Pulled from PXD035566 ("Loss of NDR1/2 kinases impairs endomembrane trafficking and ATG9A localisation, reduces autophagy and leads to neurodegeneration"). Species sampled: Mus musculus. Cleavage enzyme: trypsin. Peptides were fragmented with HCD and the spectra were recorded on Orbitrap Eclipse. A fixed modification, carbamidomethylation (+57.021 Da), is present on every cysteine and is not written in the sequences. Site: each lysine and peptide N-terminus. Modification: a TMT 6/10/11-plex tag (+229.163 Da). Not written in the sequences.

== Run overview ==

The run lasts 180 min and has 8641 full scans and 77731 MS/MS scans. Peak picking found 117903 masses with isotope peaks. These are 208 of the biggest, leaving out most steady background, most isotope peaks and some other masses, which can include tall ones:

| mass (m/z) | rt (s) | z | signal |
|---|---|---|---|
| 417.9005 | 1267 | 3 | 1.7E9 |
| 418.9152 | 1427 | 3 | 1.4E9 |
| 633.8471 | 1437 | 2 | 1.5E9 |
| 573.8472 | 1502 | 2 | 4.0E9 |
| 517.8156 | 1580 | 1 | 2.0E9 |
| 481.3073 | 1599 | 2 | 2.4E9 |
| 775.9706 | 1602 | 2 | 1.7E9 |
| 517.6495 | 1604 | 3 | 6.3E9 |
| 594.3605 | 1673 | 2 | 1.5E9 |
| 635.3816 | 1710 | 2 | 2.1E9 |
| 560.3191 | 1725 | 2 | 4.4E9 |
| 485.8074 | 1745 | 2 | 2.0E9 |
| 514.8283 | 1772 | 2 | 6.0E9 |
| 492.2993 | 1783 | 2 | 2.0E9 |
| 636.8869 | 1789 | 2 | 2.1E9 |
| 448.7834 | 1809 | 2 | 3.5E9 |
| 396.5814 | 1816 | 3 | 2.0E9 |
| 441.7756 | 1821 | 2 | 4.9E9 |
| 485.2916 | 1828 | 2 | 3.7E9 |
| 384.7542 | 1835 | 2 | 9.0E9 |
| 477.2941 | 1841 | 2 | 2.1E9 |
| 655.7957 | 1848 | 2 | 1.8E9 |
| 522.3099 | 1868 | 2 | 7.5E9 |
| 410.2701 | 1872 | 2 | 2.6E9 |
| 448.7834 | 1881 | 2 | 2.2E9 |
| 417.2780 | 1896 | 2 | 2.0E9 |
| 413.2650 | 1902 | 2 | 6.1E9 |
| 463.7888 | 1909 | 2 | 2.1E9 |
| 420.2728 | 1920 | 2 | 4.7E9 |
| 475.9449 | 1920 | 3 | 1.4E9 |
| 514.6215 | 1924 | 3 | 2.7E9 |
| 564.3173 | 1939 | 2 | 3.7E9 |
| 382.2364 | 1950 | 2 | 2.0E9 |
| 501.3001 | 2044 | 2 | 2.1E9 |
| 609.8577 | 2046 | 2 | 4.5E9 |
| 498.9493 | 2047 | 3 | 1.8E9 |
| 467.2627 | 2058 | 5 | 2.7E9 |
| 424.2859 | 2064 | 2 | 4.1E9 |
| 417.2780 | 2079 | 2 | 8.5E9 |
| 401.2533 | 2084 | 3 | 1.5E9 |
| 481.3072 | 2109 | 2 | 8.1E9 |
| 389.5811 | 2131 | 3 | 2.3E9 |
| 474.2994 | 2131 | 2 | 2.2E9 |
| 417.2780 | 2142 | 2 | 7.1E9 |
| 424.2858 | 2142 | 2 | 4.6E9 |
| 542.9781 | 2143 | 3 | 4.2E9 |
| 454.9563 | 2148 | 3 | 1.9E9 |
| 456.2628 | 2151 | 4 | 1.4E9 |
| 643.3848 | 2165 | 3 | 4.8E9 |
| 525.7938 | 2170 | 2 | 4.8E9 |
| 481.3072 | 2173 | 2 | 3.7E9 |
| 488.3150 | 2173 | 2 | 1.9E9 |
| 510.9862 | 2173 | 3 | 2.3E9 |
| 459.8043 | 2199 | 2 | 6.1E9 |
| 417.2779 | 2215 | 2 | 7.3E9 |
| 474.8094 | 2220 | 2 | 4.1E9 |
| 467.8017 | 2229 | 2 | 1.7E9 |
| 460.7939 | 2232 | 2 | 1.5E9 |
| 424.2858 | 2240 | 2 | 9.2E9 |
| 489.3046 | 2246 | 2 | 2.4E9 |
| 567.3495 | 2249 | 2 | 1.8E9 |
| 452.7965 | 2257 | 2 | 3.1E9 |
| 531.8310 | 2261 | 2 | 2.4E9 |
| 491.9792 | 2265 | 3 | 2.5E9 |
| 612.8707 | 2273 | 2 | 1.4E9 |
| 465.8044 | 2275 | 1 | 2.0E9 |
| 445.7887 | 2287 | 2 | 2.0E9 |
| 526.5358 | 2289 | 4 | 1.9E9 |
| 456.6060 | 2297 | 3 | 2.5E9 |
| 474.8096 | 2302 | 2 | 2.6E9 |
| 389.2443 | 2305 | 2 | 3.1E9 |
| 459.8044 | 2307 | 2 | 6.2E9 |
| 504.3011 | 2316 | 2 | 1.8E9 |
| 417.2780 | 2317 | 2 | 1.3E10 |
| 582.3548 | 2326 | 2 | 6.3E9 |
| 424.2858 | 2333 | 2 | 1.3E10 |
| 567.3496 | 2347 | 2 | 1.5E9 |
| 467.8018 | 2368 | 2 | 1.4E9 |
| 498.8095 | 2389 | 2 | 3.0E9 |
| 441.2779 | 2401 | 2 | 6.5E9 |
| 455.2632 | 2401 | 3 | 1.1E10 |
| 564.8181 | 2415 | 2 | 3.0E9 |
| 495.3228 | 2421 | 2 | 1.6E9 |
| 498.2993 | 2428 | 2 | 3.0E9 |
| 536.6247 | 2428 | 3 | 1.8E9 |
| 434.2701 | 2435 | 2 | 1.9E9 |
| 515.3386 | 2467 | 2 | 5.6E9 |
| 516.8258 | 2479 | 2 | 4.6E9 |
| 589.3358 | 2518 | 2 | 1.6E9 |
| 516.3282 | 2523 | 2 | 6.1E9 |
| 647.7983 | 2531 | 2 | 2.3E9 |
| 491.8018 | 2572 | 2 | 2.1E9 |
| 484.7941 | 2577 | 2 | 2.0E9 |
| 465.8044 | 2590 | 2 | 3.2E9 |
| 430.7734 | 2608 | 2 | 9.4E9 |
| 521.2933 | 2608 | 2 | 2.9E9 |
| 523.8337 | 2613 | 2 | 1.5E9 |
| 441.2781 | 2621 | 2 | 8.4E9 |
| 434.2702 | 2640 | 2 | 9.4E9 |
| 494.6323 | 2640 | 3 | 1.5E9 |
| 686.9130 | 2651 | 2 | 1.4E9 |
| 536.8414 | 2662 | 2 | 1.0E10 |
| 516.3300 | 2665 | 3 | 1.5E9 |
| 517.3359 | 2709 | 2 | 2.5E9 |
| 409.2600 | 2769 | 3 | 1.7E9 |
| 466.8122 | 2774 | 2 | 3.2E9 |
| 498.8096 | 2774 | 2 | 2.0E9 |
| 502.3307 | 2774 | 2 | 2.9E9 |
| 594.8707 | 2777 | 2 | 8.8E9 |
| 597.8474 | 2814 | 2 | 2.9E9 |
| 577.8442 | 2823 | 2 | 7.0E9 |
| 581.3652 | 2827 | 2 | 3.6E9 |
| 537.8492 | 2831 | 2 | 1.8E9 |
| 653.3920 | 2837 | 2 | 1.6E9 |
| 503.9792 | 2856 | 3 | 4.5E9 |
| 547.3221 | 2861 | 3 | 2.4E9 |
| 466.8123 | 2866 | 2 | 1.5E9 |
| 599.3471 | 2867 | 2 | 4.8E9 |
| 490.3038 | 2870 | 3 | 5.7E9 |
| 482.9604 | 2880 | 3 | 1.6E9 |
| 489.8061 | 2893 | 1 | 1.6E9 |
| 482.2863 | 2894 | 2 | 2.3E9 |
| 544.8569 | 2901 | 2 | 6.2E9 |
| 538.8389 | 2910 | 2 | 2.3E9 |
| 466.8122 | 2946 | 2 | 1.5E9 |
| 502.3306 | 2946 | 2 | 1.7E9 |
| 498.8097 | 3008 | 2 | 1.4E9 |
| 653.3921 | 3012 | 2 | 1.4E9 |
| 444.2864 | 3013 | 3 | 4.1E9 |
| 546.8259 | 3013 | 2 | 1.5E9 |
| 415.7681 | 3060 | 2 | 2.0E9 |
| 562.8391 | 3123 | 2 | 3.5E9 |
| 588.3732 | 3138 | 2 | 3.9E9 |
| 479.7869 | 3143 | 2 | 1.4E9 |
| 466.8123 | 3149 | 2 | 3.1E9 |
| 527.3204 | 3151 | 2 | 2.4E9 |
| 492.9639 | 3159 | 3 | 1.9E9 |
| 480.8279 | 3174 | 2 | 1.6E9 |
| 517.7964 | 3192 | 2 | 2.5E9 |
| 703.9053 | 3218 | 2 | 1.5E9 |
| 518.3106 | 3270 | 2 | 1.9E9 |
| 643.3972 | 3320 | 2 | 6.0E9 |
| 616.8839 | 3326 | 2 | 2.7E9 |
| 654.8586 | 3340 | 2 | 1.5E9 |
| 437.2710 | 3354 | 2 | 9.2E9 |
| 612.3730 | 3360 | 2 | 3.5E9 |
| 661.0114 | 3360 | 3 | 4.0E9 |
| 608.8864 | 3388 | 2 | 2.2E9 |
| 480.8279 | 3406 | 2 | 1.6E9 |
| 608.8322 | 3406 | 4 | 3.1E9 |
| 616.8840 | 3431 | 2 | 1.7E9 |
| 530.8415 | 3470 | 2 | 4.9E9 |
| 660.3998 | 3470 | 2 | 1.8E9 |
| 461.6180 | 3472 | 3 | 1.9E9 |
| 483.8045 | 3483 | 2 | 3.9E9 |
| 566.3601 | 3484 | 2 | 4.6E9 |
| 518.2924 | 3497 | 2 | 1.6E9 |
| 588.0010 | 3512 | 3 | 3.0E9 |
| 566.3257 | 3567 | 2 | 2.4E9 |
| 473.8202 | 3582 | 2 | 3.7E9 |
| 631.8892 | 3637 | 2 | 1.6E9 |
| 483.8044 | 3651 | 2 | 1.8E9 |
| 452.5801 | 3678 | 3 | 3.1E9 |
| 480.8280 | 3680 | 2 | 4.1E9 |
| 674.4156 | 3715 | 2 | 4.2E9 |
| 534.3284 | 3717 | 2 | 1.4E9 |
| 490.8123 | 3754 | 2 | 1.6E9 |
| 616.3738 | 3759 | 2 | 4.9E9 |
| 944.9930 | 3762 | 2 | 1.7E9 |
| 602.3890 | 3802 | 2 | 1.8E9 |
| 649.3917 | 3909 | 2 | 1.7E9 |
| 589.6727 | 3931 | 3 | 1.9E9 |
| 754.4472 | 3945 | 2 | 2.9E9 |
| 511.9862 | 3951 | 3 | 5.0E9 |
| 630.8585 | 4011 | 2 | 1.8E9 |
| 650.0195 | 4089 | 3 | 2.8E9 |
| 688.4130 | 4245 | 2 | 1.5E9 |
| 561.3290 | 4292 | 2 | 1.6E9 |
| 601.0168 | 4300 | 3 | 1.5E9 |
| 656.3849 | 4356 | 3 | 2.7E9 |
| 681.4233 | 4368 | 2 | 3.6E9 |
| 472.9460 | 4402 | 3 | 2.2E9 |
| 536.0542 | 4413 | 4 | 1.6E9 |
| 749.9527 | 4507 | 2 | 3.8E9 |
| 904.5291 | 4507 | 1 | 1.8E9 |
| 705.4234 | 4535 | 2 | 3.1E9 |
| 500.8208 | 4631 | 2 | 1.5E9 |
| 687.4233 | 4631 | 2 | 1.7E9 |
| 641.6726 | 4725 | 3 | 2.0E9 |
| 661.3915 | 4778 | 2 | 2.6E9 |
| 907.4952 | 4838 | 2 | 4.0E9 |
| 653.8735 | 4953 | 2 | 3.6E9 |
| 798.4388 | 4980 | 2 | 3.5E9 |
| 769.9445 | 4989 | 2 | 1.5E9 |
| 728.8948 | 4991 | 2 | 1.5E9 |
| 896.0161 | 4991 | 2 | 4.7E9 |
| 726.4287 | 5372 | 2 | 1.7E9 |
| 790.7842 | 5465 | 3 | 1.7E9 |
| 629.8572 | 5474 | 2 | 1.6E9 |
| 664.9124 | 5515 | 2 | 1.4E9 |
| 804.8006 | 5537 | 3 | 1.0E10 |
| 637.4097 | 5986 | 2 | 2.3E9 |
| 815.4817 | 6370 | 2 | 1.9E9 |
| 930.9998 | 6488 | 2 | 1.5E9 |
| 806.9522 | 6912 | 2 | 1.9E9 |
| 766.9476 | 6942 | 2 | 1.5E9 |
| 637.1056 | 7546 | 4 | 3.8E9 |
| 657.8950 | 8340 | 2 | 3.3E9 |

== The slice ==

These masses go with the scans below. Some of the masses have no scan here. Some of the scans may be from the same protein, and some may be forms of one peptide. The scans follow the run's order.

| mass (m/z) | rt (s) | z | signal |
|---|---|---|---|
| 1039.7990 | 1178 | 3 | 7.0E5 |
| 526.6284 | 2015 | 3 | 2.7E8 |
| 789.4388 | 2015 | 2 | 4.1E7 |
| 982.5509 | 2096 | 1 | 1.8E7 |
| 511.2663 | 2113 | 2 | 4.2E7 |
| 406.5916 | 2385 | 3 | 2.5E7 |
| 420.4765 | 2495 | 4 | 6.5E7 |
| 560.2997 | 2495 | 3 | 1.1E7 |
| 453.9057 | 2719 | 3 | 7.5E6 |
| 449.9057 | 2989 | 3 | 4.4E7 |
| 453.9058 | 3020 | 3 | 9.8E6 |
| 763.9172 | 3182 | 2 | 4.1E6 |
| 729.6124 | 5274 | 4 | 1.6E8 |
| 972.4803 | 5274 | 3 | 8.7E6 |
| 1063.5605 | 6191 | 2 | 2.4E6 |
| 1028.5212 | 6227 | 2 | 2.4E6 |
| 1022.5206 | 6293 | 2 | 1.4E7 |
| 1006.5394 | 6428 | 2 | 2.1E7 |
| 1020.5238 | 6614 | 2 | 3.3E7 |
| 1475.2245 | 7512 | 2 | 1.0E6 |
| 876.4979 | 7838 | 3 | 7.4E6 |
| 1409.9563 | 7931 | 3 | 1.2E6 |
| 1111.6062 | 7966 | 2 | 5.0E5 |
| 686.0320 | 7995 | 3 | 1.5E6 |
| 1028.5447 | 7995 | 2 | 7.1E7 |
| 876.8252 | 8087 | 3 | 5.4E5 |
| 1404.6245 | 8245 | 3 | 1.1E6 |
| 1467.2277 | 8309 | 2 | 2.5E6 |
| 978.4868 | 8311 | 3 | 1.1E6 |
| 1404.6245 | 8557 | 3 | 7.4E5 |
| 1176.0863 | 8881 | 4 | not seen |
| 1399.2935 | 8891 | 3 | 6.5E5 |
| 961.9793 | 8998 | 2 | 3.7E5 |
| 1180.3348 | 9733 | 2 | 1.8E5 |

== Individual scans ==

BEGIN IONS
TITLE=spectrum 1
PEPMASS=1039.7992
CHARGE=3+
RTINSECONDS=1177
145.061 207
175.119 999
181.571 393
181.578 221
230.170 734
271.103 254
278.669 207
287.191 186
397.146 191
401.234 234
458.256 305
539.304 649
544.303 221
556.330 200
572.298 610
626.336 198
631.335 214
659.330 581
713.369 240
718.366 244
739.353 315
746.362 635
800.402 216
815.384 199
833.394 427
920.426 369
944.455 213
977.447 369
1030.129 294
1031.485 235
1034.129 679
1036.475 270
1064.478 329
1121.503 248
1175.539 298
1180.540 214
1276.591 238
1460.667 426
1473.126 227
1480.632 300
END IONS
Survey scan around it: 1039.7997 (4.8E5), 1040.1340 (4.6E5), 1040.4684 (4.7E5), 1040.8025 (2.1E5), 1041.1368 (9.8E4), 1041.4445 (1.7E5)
Leading candidate: GGGGNSSSSGSGSGSGSGSPSTGSSGSSSSPGARR
Match confidence: fairly high
Peak labels: y(1) (175.119); y(5) (556.330); y(5)^2+ (278.669); y(16)^2+ (739.353); b(1) (287.191); b(3) (401.234); b(4) (458.256); b(5) (572.298); b(6) (659.330); b(7) (746.362); b(8) (833.394); b(9) (920.426); b(10) (977.447); b(11) (1064.478); b(12) (1121.503); y(5)-NH3 (539.304); y(6)-NH3 (626.336); y(7)-NH3 (713.369); y(8)-NH3 (800.402); y(10)-NH3 (944.455); y(11)-NH3 (1031.485); y(13)-NH3 (1175.539); y(14)-NH3 (1276.591); y(16)-NH3 (1460.667); b(8)-H2O (815.384); a(5) (544.303); a(6) (631.335); a(7) (718.366); parent-NH3^3+ (1034.129); int(SG) (145.061); cleaved tag (230.170)

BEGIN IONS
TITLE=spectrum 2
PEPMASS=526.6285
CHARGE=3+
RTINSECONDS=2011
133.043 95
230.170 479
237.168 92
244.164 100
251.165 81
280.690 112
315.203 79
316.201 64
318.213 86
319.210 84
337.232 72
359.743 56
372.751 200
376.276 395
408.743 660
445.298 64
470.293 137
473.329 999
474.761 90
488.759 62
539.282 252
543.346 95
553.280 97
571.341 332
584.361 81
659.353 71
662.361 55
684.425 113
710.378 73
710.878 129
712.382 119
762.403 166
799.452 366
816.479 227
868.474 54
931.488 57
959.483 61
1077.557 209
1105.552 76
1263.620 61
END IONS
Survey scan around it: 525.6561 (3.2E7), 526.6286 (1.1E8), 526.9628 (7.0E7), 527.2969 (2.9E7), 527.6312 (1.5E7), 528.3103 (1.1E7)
Leading candidate: TRTLDCEPK
Match confidence: high
Peak labels: y(1) (376.276); y(2) (473.329); y(2)^2+ (237.168); y(4) (762.403); b(2)^2+ (244.164); b(5) (816.479); b(5)^2+ (408.743); b(6)^2+ (488.759); b(7) (1105.552); b(7)^2+ (553.280); y(3)-H2O (584.361); b(2)-NH3 (470.293); b(3)-NH3 (571.341); b(4)-NH3 (684.425); b(5)-NH3 (799.452); b(6)-NH3 (959.483); a(7) (1077.557); C(cam) immonium (133.043); cleaved tag (230.170)

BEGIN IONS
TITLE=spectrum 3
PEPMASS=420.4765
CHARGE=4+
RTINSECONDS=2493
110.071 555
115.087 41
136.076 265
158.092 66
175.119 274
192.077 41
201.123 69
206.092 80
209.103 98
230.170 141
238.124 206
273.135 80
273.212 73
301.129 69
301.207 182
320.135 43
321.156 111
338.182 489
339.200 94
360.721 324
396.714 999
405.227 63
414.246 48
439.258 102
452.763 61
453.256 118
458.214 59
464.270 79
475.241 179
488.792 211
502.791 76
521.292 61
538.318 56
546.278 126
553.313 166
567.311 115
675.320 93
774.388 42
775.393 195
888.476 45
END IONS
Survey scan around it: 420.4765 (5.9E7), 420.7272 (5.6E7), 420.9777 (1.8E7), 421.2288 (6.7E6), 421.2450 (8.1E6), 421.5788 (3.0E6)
Leading candidate: AYGRDIVEAHYR
Match confidence: high
Peak labels: y(1) (175.119); y(2) (338.182); y(3) (475.241); y(3)^2+ (238.124); y(4) (546.278); y(5) (675.320); y(6) (774.388); b(1) (301.207); b(2) (464.270); b(3) (521.292); b(4)^2+ (339.200); b(5)^2+ (396.714); b(6)^2+ (453.256); b(7)^2+ (502.791); b(8)^2+ (567.311); y(1)-NH3 (158.092); y(2)-NH3 (321.156); y(3)-NH3 (458.214); b(5)-NH3 (775.393); b(6)-NH3 (888.476); a(1) (273.212); int(AH) (209.103); int(HY-CO) (273.135); int(HY) (301.129); H immonium (110.071); Y immonium (136.076); cleaved tag (230.170)

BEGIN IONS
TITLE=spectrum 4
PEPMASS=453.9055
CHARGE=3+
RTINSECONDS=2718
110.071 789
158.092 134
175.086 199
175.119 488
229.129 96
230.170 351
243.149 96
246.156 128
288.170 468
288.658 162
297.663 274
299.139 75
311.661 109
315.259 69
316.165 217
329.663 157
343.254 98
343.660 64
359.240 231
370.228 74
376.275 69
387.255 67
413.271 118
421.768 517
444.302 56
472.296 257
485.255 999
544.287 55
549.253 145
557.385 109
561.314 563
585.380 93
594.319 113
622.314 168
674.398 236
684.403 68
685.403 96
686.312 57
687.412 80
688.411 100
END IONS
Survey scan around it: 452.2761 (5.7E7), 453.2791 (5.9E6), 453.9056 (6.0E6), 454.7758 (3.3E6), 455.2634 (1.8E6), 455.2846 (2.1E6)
Leading candidate: M[+15.9949]GDHLW[+15.9949]IAR
Match confidence: fairly high
Peak labels: y(1) (175.119); y(2) (246.156); y(3) (359.240); y(4) (561.314); y(5) (674.398); b(3) (549.253); b(4) (686.312); b(4)^2+ (343.660); y(1)-NH3 (158.092); y(2)-NH3 (229.129); y(4)-NH3 (544.287); b(2)-CH4SO (370.228); b(3)-CH4SO (485.255); b(4)-CH4SO (622.314); H immonium (110.071); cleaved tag (230.170)

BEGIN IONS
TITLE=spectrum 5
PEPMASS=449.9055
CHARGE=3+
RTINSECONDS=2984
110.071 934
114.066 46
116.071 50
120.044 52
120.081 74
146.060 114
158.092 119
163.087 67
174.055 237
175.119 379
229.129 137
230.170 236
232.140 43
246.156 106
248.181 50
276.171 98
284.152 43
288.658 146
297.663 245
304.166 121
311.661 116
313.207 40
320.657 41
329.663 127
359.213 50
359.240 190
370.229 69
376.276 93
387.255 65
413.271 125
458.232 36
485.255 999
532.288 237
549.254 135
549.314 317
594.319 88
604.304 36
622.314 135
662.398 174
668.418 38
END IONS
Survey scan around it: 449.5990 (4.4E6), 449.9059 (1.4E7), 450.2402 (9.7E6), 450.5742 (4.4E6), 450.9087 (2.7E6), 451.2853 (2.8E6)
Against scan 4, this peptide measures about 12.00 Da lighter. Shared peaks include that scan's b(3), y(1), y(2) and y(3). Shifted by that mass: that scan's y(4) to 549.314, y(5) to 662.398.
Leading candidate: M[+15.9949]GDHLW[+3.9949]IAR
Match confidence: fairly high
Peak labels: y(1) (175.119); y(2) (246.156); y(3) (359.240); y(4) (549.314); y(5) (662.398); b(3) (549.254); y(1)-NH3 (158.092); y(2)-NH3 (229.129); y(4)-NH3 (532.288); b(2)-CH4SO (370.229); b(3)-CH4SO (485.255); b(4)-CH4SO (622.314); int(LW[+3.9949]-CO) (276.171); int(LW[+3.9949]) (304.166); H immonium (110.071); cleaved tag (230.170)

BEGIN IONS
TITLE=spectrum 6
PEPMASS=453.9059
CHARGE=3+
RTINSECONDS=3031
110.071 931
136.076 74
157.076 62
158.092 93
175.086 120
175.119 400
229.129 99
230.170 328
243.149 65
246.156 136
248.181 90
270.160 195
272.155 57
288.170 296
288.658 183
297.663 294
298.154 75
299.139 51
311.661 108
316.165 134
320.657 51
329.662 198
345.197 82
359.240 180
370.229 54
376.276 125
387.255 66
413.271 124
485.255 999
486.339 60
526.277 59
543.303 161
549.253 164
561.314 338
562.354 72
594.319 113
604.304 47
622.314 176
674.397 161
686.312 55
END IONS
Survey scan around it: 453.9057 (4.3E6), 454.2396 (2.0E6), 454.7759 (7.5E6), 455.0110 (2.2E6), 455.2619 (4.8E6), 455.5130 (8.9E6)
Same precursor as scan 4, but 5 min later. Recurring here: scan 4's b(3), b(4), y(1), y(2), y(3), y(4) and y(5).
Leading candidate: M[+15.9949]GDHLW[+15.9949]IAR
Match confidence: fairly high
Peak labels: y(1) (175.119); y(2) (246.156); y(3) (359.240); y(4) (561.314); y(5) (674.397); b(3) (549.253); b(4) (686.312); y(1)-NH3 (158.092); y(2)-NH3 (229.129); y(4)-H2O (543.303); b(2)-CH4SO (370.229); b(3)-CH4SO (485.255); b(4)-CH4SO (622.314); H immonium (110.071); cleaved tag (230.170)

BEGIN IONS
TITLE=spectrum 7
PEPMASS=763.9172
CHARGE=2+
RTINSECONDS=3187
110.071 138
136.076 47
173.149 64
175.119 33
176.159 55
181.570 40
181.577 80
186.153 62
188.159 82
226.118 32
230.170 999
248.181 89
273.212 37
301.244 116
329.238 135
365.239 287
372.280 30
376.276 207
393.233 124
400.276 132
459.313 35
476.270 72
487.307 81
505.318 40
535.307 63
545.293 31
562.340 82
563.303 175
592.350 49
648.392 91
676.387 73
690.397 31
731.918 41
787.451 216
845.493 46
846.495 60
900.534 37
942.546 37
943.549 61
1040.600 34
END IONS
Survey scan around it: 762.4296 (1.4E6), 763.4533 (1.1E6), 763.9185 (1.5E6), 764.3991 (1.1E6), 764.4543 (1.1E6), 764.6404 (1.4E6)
Leading candidate: YM[+15.9949]SLPQGEK
Match confidence: high
Peak labels: y(1) (376.276); y(2) (505.318); y(3) (562.340); y(4) (690.397); y(5) (787.451); y(6) (900.534); b(1) (393.233); y(2)-H2O (487.307); b(2)-CH4SO (476.270); b(3)-CH4SO (563.303); b(4)-CH4SO (676.387); a(1) (365.239); parent-CH4SO^2+ (731.918); Y immonium (136.076); cleaved tag (230.170)

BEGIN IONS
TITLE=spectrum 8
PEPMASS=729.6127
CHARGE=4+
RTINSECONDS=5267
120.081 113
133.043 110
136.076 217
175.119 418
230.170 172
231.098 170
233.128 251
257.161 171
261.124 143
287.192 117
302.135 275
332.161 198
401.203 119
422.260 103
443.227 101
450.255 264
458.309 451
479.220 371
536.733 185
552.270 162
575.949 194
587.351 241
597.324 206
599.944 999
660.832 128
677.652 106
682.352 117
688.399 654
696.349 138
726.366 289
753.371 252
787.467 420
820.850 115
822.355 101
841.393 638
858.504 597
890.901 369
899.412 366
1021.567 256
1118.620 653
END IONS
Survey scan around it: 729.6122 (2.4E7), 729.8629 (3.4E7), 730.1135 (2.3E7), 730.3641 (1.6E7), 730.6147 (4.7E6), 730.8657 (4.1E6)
Leading candidate: GYFEDRRPSANCDPYAVTEAIVR
Match confidence: high
Peak labels: y(1) (175.119); y(4) (458.309); y(5) (587.351); y(6) (688.399); y(7) (787.467); y(8) (858.504); y(9) (1021.567); y(10) (1118.620); b(1) (287.192); b(2) (450.255); b(3) (597.324); b(4) (726.366); b(5) (841.393); b(13)^2+ (899.412); b(13)^3+ (599.944); y(2)-NH3 (257.161); b(9)-NH3^2+ (660.832); b(10)-NH3^2+ (696.349); b(11)-NH3^2+ (753.371); b(13)-NH3^2+ (890.901); a(2) (422.260); int(TE) (231.098); int(PY-CO) (233.128); int(PY) (261.124); int(TEA) (302.135); int(PYA) (332.161); int(AVTE) (401.203); F immonium (120.081); C(cam) immonium (133.043); Y immonium (136.076); cleaved tag (230.170)

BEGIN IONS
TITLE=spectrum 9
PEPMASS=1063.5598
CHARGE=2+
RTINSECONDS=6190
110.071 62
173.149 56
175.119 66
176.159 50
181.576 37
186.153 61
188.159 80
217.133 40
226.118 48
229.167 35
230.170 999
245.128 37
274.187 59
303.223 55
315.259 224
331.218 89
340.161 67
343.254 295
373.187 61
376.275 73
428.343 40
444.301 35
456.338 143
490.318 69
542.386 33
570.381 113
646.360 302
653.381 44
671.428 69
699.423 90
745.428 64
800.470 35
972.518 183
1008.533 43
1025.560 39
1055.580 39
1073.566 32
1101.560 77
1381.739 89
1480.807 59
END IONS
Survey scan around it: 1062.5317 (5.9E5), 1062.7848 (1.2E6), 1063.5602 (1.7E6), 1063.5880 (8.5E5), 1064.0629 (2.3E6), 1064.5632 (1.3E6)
Leading candidate: LLNETGDEPFQYKN
Match confidence: high
Peak labels: y(2) (490.318); y(3) (653.381); y(6) (1025.560); b(1) (343.254); b(2) (456.338); b(3) (570.381); b(4) (699.423); b(5) (800.470); b(7) (972.518); b(8) (1101.560); y(6)-NH3 (1008.533); a(1) (315.259); a(2) (428.343); a(3) (542.386); a(4) (671.428); a(8) (1073.566); int(PFQ) (373.187); cleaved tag (230.170)

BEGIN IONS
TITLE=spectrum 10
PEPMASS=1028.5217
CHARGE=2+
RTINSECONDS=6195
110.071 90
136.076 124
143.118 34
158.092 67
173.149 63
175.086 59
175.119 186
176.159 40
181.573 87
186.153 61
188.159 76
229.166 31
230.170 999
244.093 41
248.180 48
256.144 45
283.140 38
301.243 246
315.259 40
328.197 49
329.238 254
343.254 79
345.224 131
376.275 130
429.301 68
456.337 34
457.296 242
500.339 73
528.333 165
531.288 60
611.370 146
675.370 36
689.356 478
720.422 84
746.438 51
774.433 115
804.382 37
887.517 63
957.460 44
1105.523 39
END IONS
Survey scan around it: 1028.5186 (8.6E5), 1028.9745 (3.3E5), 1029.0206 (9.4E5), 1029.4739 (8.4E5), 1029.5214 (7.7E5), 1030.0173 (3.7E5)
Leading candidate: VQAM[+15.9949]YIW[+15.9949]VDGTGEGLR
Match confidence: medium
Peak labels: y(1) (175.119); y(3) (345.224); y(5) (531.288); y(7) (689.356); y(8) (804.382); y(10) (1105.523); b(1) (329.238); b(2) (457.296); b(3) (528.333); b(4) (675.370); y(1)-NH3 (158.092); y(3)-NH3 (328.197); b(4)-CH4SO (611.370); b(5)-CH4SO (774.433); b(6)-CH4SO (887.517); a(1) (301.243); a(2) (429.301); a(3) (500.339); int(GEG) (244.093); Y immonium (136.076); cleaved tag (230.170)

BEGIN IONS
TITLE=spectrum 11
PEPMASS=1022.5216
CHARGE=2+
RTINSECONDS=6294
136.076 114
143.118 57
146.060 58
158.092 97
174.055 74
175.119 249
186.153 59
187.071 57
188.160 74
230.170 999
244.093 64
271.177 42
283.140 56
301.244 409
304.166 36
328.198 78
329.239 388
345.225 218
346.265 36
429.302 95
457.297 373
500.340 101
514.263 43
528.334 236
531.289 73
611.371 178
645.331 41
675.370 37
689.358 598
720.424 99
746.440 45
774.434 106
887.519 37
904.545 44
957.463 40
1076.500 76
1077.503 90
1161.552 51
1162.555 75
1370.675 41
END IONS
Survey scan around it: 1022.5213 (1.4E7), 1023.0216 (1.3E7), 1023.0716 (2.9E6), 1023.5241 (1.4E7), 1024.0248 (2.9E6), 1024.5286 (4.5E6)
Leading candidate: VQAM[+15.9949]YIW[+3.9949]VDGTGEGLR
Match confidence: fairly high
Peak labels: y(1) (175.119); y(3) (345.225); y(5) (531.289); y(7) (689.358); b(1) (329.239); b(2) (457.297); b(3) (528.334); b(4) (675.370); y(1)-NH3 (158.092); y(2)-NH3 (271.177); y(3)-NH3 (328.198); y(5)-NH3 (514.263); y(10)-NH3 (1076.500); b(4)-CH4SO (611.371); b(5)-CH4SO (774.434); b(6)-CH4SO (887.519); a(1) (301.244); a(2) (429.302); a(3) (500.340); int(GE) (187.071); int(GEG) (244.093); int(IW[+3.9949]) (304.166); Y immonium (136.076); cleaved tag (230.170); y(10)-NH3 13C (1077.503)

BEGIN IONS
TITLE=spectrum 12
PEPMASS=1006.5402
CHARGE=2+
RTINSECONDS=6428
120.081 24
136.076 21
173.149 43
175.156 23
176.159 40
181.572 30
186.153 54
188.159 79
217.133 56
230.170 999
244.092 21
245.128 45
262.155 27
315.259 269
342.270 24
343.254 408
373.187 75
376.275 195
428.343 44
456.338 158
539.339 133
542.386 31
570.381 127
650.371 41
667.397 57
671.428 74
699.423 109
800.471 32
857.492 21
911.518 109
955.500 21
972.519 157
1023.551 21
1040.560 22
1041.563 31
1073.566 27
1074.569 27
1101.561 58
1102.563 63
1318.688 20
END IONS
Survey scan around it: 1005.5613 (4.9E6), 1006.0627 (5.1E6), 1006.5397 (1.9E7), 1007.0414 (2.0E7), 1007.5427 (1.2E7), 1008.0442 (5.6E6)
Against scan 9, this peptide measures about 114.04 Da lighter. The peaks in common include that scan's b(1), b(2), b(3), b(4), b(5), b(7) and b(8). Shifted by that mass: that scan's y(2) to 376.275 (y(1) here), y(3) to 539.339 (y(2) here), y(6) to 911.518 (y(5) here).
Leading candidate: LLNETGDEPFQYK
Match confidence: high
Peak labels: y(1) (376.275); y(2) (539.339); y(3) (667.397); y(5) (911.518); y(6) (1040.560); b(1) (343.254); b(2) (456.338); b(3) (570.381); b(4) (699.423); b(5) (800.471); b(6) (857.492); b(7) (972.519); b(8) (1101.561); y(3)-NH3 (650.371); b(7)-NH3 (955.500); a(1) (315.259); a(2) (428.343); a(3) (542.386); a(4) (671.428); a(8) (1073.566); int(PF-CO) (217.133); int(NE) (244.092); int(PF) (245.128); int(PFQ) (373.187); F immonium (120.081); Y immonium (136.076); cleaved tag (230.170); a(8) 13C (1074.569); b(8) 13C (1102.563)

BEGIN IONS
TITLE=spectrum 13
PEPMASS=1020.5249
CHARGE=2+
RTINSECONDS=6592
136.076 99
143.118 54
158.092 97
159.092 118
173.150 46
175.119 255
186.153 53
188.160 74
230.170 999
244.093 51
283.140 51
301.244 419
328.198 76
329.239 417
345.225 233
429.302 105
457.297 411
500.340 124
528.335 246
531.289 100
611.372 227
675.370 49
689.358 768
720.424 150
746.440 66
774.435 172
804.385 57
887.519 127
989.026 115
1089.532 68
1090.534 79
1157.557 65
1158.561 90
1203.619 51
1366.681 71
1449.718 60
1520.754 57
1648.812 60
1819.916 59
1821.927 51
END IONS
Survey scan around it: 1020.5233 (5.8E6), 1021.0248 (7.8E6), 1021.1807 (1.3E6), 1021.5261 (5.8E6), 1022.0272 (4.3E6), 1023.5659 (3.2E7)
Compared with scan 11, this peptide measures about 3.99 Da lighter. Recurring here: scan 11's b(1), b(2), b(3), b(4), y(1), y(3), y(5) and y(7).
Leading candidate: VQAM[+15.9949]YIWVDGTGEGLR
Match confidence: high
Peak labels: y(1) (175.119); y(3) (345.225); y(5) (531.289); y(7) (689.358); y(8) (804.385); y(10) (1089.532); b(1) (329.239); b(2) (457.297); b(3) (528.335); b(4) (675.370); y(1)-NH3 (158.092); y(3)-NH3 (328.198); b(4)-CH4SO (611.372); b(5)-CH4SO (774.435); b(6)-CH4SO (887.519); a(1) (301.244); a(2) (429.302); a(3) (500.340); int(GEG) (244.093); Y immonium (136.076); W immonium (159.092); cleaved tag (230.170); y(10) 13C (1090.534)

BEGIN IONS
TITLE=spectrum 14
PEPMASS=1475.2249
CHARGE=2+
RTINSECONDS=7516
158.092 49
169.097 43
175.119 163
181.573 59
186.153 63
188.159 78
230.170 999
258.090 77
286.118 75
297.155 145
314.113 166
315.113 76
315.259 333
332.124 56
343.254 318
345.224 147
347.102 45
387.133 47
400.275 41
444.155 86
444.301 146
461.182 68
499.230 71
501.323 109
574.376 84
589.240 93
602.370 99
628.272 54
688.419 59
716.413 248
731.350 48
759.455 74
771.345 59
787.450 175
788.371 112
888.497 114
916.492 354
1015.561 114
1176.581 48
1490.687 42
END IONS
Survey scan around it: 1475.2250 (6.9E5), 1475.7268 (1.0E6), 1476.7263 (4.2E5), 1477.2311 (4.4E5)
Leading candidate: ITGTNAEVM[+15.9949]PAQWEFQIGPCEGIR
Match confidence: high
Peak labels: y(1) (175.119); y(3) (345.224); y(6) (731.350); y(7) (788.371); y(10) (1176.581); b(1) (343.254); b(2) (444.301); b(3) (501.323); b(4) (602.370); b(5) (716.413); b(6) (787.450); b(7) (916.492); b(8) (1015.561); y(1)-NH3 (158.092); y(7)-NH3 (771.345); a(1) (315.259); a(4) (574.376); a(5) (688.419); a(6) (759.455); a(7) (888.497); int(PA) (169.097); int(PC) (258.090); int(PAQ) (297.155); int(GPC) (315.113); int(CEG) (347.102); int(PCE) (387.133); int(GPCE) (444.155); cleaved tag (230.170)

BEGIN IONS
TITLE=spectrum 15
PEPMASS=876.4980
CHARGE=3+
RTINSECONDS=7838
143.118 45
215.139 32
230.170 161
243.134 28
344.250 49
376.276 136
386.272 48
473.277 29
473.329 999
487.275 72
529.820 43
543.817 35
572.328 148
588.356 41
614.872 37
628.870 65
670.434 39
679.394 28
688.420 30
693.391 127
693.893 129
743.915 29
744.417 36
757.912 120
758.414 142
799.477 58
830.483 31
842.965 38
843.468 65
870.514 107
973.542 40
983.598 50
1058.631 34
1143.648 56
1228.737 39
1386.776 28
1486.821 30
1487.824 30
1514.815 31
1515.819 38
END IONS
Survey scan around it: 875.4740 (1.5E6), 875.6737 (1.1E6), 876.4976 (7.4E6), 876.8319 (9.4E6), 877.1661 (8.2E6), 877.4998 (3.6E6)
Leading candidate: RPFTQNLGLEELGIELDPK
Match confidence: high
Peak labels: y(1) (376.276); y(2) (473.329); y(3) (588.356); y(5) (830.483); b(1) (386.272); b(6) (973.542); b(6)^2+ (487.275); b(7)^2+ (543.817); b(8) (1143.648); b(8)^2+ (572.328); b(9)^2+ (628.870); b(10)^2+ (693.391); b(11) (1514.815); b(11)^2+ (757.912); b(13)^2+ (842.965); a(11) (1486.821); int(LE-CO) (215.139); int(LE) (243.134); cleaved tag (230.170); b(10)^2+ 13C (693.893); b(11)^2+ 13C (758.414); b(13)^2+ 13C (843.468); a(11) 13C (1487.824); b(11) 13C (1515.819)

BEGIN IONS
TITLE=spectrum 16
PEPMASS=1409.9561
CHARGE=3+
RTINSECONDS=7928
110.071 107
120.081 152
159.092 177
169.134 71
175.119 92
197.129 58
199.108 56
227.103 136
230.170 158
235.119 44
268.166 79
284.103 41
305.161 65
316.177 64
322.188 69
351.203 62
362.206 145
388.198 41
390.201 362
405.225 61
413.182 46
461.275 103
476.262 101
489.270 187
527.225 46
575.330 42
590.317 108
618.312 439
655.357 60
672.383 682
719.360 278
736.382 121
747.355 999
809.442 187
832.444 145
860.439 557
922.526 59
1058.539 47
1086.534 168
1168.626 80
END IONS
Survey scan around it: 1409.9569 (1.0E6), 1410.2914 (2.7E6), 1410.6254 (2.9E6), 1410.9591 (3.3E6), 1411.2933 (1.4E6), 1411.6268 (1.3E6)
Leading candidate: CVEELPEWNFDGSSTFQSEGSNSDM[+15.9949]YLHPVAM[+15.9949]FR
Match confidence: fairly high
Peak labels: y(1) (175.119); y(2) (322.188); y(6) (736.382); b(1) (390.201); b(2) (489.270); b(3) (618.312); b(4) (747.355); b(5) (860.439); b(7) (1086.534); y(2)-NH3 (305.161); y(3)-CH4SO (405.225); y(4)-CH4SO (476.262); y(5)-CH4SO (575.330); y(6)-CH4SO (672.383); y(6)-NH3 (719.360); y(7)-CH4SO (809.442); y(8)-CH4SO (922.526); a(1) (362.206); a(2) (461.275); a(3) (590.317); a(5) (832.444); a(7) (1058.539); int(PV-CO) (169.134); int(PV) (197.129); int(PE-CO) (199.108); int(PE) (227.103); int(HP) (235.119); int(PVA) (268.166); int(PEW) (413.182); int(PEWN) (527.225); H immonium (110.071); F immonium (120.081); W immonium (159.092); cleaved tag (230.170)

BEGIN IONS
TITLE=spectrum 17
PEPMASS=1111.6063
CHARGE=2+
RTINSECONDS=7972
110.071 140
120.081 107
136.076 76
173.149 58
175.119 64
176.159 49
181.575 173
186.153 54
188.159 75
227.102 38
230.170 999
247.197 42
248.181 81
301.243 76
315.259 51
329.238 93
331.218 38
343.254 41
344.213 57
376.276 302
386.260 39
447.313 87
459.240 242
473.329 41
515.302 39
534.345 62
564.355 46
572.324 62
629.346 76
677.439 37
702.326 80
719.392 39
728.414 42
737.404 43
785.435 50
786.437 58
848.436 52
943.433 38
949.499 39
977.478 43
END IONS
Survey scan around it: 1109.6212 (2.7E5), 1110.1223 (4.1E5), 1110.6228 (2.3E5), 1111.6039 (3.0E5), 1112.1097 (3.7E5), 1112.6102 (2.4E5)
Leading candidate: NDLGVGYLLLGDNDSAK
Match confidence: high
Peak labels: y(1) (376.276); y(2) (447.313); y(3) (534.345); y(11)^2+ (719.392); b(1) (344.213); b(2) (459.240); b(3) (572.324); b(4) (629.346); b(5) (728.414); b(6) (785.435); Y immonium (136.076); cleaved tag (230.170)

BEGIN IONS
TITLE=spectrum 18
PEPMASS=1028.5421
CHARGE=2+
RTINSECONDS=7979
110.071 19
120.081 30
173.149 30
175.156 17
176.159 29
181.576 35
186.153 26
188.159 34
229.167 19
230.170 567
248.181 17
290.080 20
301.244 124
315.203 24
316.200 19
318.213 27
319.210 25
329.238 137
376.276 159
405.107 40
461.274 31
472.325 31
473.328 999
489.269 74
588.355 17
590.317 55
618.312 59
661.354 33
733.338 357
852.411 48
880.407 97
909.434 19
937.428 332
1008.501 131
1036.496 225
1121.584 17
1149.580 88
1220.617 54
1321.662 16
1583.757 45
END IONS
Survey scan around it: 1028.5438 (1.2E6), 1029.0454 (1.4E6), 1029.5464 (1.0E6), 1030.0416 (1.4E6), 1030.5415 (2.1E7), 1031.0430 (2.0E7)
Leading candidate: VCEDFGVIATFDPK
Match confidence: high
Peak labels: y(1) (376.276); y(2) (473.328); y(3) (588.355); b(1) (329.238); b(2) (489.269); b(3) (618.312); b(4) (733.338); b(5) (880.407); b(6) (937.428); b(7) (1036.496); b(8) (1149.580); b(9) (1220.617); b(10) (1321.662); b(12) (1583.757); a(1) (301.244); a(2) (461.274); a(3) (590.317); a(5) (852.411); a(6) (909.434); a(7) (1008.501); a(8) (1121.584); int(CE) (290.080); int(CED) (405.107); F immonium (120.081); cleaved tag (230.170)

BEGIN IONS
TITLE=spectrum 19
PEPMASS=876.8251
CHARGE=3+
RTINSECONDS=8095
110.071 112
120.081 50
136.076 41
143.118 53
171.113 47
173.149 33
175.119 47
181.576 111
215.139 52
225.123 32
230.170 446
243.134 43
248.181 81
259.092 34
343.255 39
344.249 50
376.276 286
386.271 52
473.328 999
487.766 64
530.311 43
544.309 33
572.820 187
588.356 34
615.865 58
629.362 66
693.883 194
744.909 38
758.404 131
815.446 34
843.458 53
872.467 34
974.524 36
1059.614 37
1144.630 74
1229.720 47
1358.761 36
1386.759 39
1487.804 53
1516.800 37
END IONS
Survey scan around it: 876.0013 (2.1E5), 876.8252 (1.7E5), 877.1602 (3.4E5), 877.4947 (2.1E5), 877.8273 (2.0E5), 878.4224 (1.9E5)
Compared with scan 15, this peptide measures about 0.98 Da heavier. The peaks in common include scan 15's b(1), y(1), y(2) and y(3). Moved by the same mass, divided by the ion's charge: that scan's b(6) to 974.524, b(6)^2+ to 487.766, b(7)^2+ to 544.309, b(8) to 1144.630, b(8)^2+ to 572.820.
Leading candidate: RPFTQN[+0.9840]LGLEELGIELDPK
Match confidence: low
Other contenders: RPFTQ[+0.9840]NLGLEELGIELDPK, very low
The doubt is over which residue is modified.
Peak labels, assuming the first: y(1) (376.276); y(2) (473.328); y(3) (588.356); b(1) (386.271); b(6) (974.524); b(6)^2+ (487.766); b(7)^2+ (544.309); b(8) (1144.630); b(8)^2+ (572.820); b(9)^2+ (629.362); b(10) (1386.759); b(10)^2+ (693.883); b(11)^2+ (758.404); b(13)^2+ (843.458); a(10) (1358.761); int(LG-CO) (143.118); int(LG) (171.113); int(LE-CO) (215.139); int(LE-H2O) (225.123); int(LE) (243.134); int(EE) (259.092); F immonium (120.081); cleaved tag (230.170)

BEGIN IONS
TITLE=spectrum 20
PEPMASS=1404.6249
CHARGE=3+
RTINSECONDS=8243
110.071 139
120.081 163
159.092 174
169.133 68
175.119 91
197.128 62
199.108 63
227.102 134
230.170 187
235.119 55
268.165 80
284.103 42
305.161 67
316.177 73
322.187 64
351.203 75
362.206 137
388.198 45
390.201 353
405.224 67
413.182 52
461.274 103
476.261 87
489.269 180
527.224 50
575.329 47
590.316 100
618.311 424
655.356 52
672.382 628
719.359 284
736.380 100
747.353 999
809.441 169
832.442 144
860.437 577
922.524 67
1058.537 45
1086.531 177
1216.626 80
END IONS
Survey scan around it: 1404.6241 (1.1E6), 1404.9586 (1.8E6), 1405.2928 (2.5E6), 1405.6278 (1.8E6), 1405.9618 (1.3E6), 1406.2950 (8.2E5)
Against scan 16, this peptide measures about 15.99 Da lighter. Recurring here: scan 16's b(2), b(3), b(4), b(5), b(7), y(1), y(2) and y(6).
Leading candidate: CVEELPEWNFDGSSTFQSEGSNSDMYLHPVAM[+15.9949]FR
Match confidence: fairly high
Other contenders: CVEELPEWNFDGSSTFQSEGSNSDM[+15.9949]YLHPVAMFR, very low
The doubt is over which residue is modified.
Peak labels, assuming the first: y(1) (175.119); y(2) (322.187); y(6) (736.380); b(1) (390.201); b(2) (489.269); b(3) (618.311); b(4) (747.353); b(5) (860.437); b(7) (1086.531); y(2)-NH3 (305.161); y(3)-CH4SO (405.224); y(4)-CH4SO (476.261); y(5)-CH4SO (575.329); y(6)-CH4SO (672.382); y(6)-NH3 (719.359); y(7)-CH4SO (809.441); y(8)-CH4SO (922.524); y(10)-CH4SO (1216.626); a(1) (362.206); a(2) (461.274); a(3) (590.316); a(5) (832.442); a(7) (1058.537); int(PV-CO) (169.133); int(PV) (197.128); int(PE-CO) (199.108); int(PE) (227.102); int(HP) (235.119); int(PVA) (268.165); int(PEW) (413.182); int(PEWN) (527.224); H immonium (110.071); F immonium (120.081); W immonium (159.092); cleaved tag (230.170)

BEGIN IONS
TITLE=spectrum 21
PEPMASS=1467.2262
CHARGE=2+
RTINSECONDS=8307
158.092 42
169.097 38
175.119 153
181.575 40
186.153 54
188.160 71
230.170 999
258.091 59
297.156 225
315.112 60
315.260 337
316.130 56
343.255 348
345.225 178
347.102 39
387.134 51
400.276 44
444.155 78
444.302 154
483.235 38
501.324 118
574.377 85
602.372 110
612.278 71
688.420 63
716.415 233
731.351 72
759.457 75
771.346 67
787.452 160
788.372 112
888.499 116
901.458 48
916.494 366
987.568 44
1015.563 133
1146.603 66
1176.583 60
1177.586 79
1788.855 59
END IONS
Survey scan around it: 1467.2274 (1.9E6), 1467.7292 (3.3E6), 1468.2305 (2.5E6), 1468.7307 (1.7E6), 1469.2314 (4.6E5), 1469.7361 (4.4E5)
Compared with scan 14, this peptide measures about 16.00 Da lighter. The peaks in common include scan 14's b(6), b(7), b(8), y(1), y(3), y(6), y(7) and y(10).
Leading candidate: ITGTNAEVMPAQWEFQIGPCEGIR
Match confidence: high
Peak labels: y(1) (175.119); y(3) (345.225); y(6) (731.351); y(7) (788.372); y(8) (901.458); y(10) (1176.583); b(1) (343.255); b(2) (444.302); b(3) (501.324); b(4) (602.372); b(5) (716.415); b(6) (787.452); b(7) (916.494); b(8) (1015.563); b(9) (1146.603); y(1)-NH3 (158.092); y(7)-NH3 (771.346); a(1) (315.260); a(4) (574.377); a(5) (688.420); a(6) (759.457); a(7) (888.499); a(8) (987.568); int(PA) (169.097); int(PC) (258.091); int(PAQ) (297.156); int(GPC) (315.112); int(WE) (316.130); int(CEG) (347.102); int(PCE) (387.134); int(GPCE) (444.155); int(PAQW) (483.235); int(PAQWE) (612.278); cleaved tag (230.170); y(10) 13C (1177.586)

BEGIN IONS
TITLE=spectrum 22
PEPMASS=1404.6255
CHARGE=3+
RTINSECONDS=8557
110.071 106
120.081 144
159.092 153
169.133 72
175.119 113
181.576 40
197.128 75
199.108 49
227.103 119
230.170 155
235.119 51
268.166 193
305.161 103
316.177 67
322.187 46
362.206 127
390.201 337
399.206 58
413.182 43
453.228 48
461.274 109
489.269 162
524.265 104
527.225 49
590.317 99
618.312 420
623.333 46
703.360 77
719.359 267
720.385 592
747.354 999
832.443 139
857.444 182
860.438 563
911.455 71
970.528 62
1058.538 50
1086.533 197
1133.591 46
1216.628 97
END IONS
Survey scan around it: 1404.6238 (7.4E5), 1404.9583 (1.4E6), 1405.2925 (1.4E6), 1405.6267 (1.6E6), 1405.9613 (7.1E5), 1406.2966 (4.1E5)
Same precursor as scan 20, but 5 min later. A modification may sit on another residue here, which would move the fragments between the two sites. Recurring here: scan 20's b(1), b(2), b(3), b(4), b(5), b(7), y(1) and y(2).
Leading candidate: CVEELPEWNFDGSSTFQSEGSNSDM[+15.9949]YLHPVAMFR
Match confidence: fairly high
Peak labels: y(1) (175.119); y(2) (322.187); y(3) (453.228); y(4) (524.265); y(5) (623.333); y(6) (720.385); y(7) (857.444); y(8) (970.528); y(9) (1133.591); b(1) (390.201); b(2) (489.269); b(3) (618.312); b(4) (747.354); b(5) (860.438); b(7) (1086.533); y(2)-NH3 (305.161); y(6)-NH3 (703.360); y(10)-CH4SO (1216.628); a(1) (362.206); a(2) (461.274); a(3) (590.317); a(4) (719.359); a(5) (832.443); a(7) (1058.538); int(PV-CO) (169.133); int(PV) (197.128); int(PE-CO) (199.108); int(PE) (227.103); int(HP) (235.119); int(PVA) (268.166); int(PVAM) (399.206); int(PEW) (413.182); int(PEWN) (527.225); H immonium (110.071); F immonium (120.081); W immonium (159.092); cleaved tag (230.170)

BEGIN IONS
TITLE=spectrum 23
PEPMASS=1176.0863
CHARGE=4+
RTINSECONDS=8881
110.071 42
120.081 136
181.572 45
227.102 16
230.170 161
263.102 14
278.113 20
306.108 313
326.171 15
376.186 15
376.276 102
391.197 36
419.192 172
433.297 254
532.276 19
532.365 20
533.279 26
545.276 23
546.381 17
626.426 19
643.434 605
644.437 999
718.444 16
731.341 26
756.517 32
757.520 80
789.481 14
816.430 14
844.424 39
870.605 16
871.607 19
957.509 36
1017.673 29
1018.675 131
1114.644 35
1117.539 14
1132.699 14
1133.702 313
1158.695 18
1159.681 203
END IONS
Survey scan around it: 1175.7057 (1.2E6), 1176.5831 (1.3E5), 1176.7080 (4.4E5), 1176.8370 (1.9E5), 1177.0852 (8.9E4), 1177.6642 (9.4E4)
Leading candidate: AEDEGIICVEGMAGGAVHIDYNCVPSVIYTHPEVAWVGK
Match confidence: fairly high
Peak labels: y(1) (376.276); y(2) (433.297); y(3) (532.365); y(4) (718.444); y(5) (789.481); y(8) (1114.644); b(3) (545.276); b(5) (731.341); b(6) (844.424); b(7) (957.509); b(8) (1117.539); a(6) (816.430); H immonium (110.071); cleaved tag (230.170)

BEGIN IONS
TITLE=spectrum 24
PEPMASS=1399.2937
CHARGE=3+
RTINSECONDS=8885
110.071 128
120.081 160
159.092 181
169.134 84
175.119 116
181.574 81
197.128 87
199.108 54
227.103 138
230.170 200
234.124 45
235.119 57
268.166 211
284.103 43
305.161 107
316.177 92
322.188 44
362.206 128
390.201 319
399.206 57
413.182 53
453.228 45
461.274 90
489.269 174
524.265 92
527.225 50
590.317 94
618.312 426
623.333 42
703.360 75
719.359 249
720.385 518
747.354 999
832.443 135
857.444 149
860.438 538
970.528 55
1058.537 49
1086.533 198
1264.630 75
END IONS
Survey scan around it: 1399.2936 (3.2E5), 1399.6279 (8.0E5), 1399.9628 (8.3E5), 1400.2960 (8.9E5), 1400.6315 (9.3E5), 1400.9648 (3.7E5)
Compared with scan 20, the neutral mass is about 15.99 Da lighter. Recurring here: that scan's b(1), b(2), b(3), b(4), b(5), b(7), y(1) and y(2). Moved by the same mass: scan 20's y(6) to 720.385.
Leading candidate: CVEELPEWNFDGSSTFQSEGSNSDMYLHPVAMFR
Match confidence: fairly high
Peak labels: y(1) (175.119); y(2) (322.188); y(3) (453.228); y(4) (524.265); y(5) (623.333); y(6) (720.385); y(7) (857.444); y(8) (970.528); y(10) (1264.630); b(1) (390.201); b(2) (489.269); b(3) (618.312); b(4) (747.354); b(5) (860.438); b(7) (1086.533); y(2)-NH3 (305.161); y(6)-NH3 (703.360); a(1) (362.206); a(2) (461.274); a(3) (590.317); a(4) (719.359); a(5) (832.443); a(7) (1058.537); int(PV-CO) (169.134); int(PV) (197.128); int(PE-CO) (199.108); int(PE) (227.103); int(HP) (235.119); int(PVA) (268.166); int(PVAM) (399.206); int(PEW) (413.182); int(PEWN) (527.225); H immonium (110.071); F immonium (120.081); W immonium (159.092); cleaved tag (230.170)

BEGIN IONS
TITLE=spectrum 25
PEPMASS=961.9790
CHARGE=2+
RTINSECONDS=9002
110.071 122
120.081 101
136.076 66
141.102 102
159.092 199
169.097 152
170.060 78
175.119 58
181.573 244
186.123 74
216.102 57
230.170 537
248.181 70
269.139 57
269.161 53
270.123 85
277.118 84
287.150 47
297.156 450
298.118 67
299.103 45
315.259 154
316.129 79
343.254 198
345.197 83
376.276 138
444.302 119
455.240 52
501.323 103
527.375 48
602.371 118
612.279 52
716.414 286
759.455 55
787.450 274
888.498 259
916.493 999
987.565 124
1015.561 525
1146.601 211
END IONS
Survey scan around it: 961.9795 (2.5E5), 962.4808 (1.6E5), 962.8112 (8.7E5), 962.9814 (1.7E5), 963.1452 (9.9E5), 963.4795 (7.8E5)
Compared with scan 21, this peptide measures about 1010.49 Da lighter. The peaks in common include scan 21's b(2), b(3), b(4), b(5), b(6), b(7), b(8) and b(9).
Leading candidate: ITGTNAEVMPAQWEF
Match confidence: high
Peak labels: b(1) (343.254); b(2) (444.302); b(3) (501.323); b(4) (602.371); b(5) (716.414); b(6) (787.450); b(7) (916.493); b(8) (1015.561); b(9) (1146.601); y(2)-H2O (277.118); a(1) (315.259); a(6) (759.455); a(7) (888.498); a(8) (987.565); int(PA-CO) (141.102); int(PA) (169.097); int(PAQ) (297.156); int(WE-H2O) (298.118); int(WE) (316.129); int(PAQWE) (612.279); F immonium (120.081); W immonium (159.092); cleaved tag (230.170)

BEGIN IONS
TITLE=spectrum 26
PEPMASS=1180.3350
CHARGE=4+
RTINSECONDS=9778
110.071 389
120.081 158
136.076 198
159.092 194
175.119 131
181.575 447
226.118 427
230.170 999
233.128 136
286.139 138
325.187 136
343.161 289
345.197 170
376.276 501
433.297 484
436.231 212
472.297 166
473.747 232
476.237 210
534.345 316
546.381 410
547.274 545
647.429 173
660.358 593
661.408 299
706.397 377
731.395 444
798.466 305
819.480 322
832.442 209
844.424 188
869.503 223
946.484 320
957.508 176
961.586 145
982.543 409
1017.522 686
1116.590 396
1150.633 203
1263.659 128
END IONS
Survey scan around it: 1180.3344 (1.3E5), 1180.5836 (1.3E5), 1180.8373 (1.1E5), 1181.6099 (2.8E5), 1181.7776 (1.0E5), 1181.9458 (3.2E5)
Leading candidate: AEDEGIICVEGM[+15.9949]AGGAVHIDYNCVPSVIYTHPEVAWVGK as its M+1 isotope
Match confidence: very low
Other contenders: AEDEGIICVEGMAGGAVHIDYNCVPSVIYTHPEVAW[+15.9949]VGK as its M+1 isotope, very low
The doubt is over which residue is modified.
Peak labels, assuming the first: y(1) (376.276); y(2) (433.297); b(6) (844.424); b(7) (957.508); H immonium (110.071); Y immonium (136.076); W immonium (159.092); cleaved tag (230.170)

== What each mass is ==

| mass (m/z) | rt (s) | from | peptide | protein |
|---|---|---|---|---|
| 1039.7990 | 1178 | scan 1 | GGGGNSSSSGSGSGSGSGSPSTGSSGSSSSPGARR | Asph |
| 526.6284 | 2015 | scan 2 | TRTLDCEPK | Glul |
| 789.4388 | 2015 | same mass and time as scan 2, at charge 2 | TRTLDCEPK | Glul |
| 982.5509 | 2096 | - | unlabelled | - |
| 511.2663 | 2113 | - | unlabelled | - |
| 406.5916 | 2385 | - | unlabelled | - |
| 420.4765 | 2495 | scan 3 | AYGRDIVEAHYR | Glul |
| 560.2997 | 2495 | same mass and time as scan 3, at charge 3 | AYGRDIVEAHYR | Glul |
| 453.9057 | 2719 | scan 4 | M[+15.9949]GDHLW[+15.9949]IAR | Glul |
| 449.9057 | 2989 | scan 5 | M[+15.9949]GDHLW[+3.9949]IAR | Glul |
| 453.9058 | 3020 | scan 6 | M[+15.9949]GDHLW[+15.9949]IAR | Glul |
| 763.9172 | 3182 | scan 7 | YM[+15.9949]SLPQGEK | Glul |
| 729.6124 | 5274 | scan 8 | GYFEDRRPSANCDPYAVTEAIVR | Glul |
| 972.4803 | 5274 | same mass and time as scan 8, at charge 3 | GYFEDRRPSANCDPYAVTEAIVR | Glul |
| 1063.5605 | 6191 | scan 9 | LLNETGDEPFQYKN | Glul |
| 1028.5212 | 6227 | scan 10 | VQAM[+15.9949]YIW[+15.9949]VDGTGEGLR (uncertain) | Glul, if the peptide is right |
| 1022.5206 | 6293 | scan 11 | VQAM[+15.9949]YIW[+3.9949]VDGTGEGLR | Glul |
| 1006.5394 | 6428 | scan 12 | LLNETGDEPFQYK | Glul |
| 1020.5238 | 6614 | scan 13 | VQAM[+15.9949]YIWVDGTGEGLR | Glul |
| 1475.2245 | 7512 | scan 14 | ITGTNAEVM[+15.9949]PAQWEFQIGPCEGIR | Glul |
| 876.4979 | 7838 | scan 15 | RPFTQNLGLEELGIELDPK | Dld |
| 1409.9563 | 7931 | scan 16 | CVEELPEWNFDGSSTFQSEGSNSDM[+15.9949]YLHPVAM[+15.9949]FR | Glul |
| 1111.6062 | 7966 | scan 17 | NDLGVGYLLLGDNDSAK | Asph |
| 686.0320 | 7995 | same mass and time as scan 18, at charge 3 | VCEDFGVIATFDPK | Glul |
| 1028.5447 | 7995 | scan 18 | VCEDFGVIATFDPK | Glul |
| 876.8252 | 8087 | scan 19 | RPFTQN[+0.9840]LGLEELGIELDPK (site uncertain) | Dld |
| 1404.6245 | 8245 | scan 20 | CVEELPEWNFDGSSTFQSEGSNSDMYLHPVAM[+15.9949]FR (site uncertain) | Glul |
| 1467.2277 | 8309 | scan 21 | ITGTNAEVMPAQWEFQIGPCEGIR | Glul |
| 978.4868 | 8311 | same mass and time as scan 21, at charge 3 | ITGTNAEVMPAQWEFQIGPCEGIR | Glul |
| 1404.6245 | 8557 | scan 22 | CVEELPEWNFDGSSTFQSEGSNSDM[+15.9949]YLHPVAMFR | Glul |
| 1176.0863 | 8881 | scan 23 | AEDEGIICVEGMAGGAVHIDYNCVPSVIYTHPEVAWVGK | Dld |
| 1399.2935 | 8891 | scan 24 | CVEELPEWNFDGSSTFQSEGSNSDMYLHPVAMFR | Glul |
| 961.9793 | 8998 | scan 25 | ITGTNAEVMPAQWEF | Glul |
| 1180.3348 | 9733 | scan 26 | AEDEGIICVEGM[+15.9949]AGGAVHIDYNCVPSVIYTHPEVAWVGK as its M+1 isotope (only a guess) | Dld, if the peptide is right |

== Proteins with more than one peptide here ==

- Scans 1 and 17: 2 peptides of Aspartyl/asparaginyl beta-hydroxylase (Asph, Q8BSY0). These scans cover residues 9-43 and 441-457 of its 741 residues.
- Scans 2, 3, 4, 5, 6, 7, 8, 9, 11, 12, 13, 14, 16, 18, 20, 21, 22, 24 and 25: 12 peptides of Glutamine synthetase (Glul, P15105). These scans cover residues 17-41, 44-86, 170-181, 190-222, 228-241, 335-357 and 360-373 of its 373 residues. Scan 10 may belong here too.
- Scans 15, 19 and 23: 2 peptides of Dihydrolipoyl dehydrogenase, mitochondrial (Dld, O08749). These scans cover residues 316-334 and 366-404 of its 509 residues. Scan 26 may belong here too.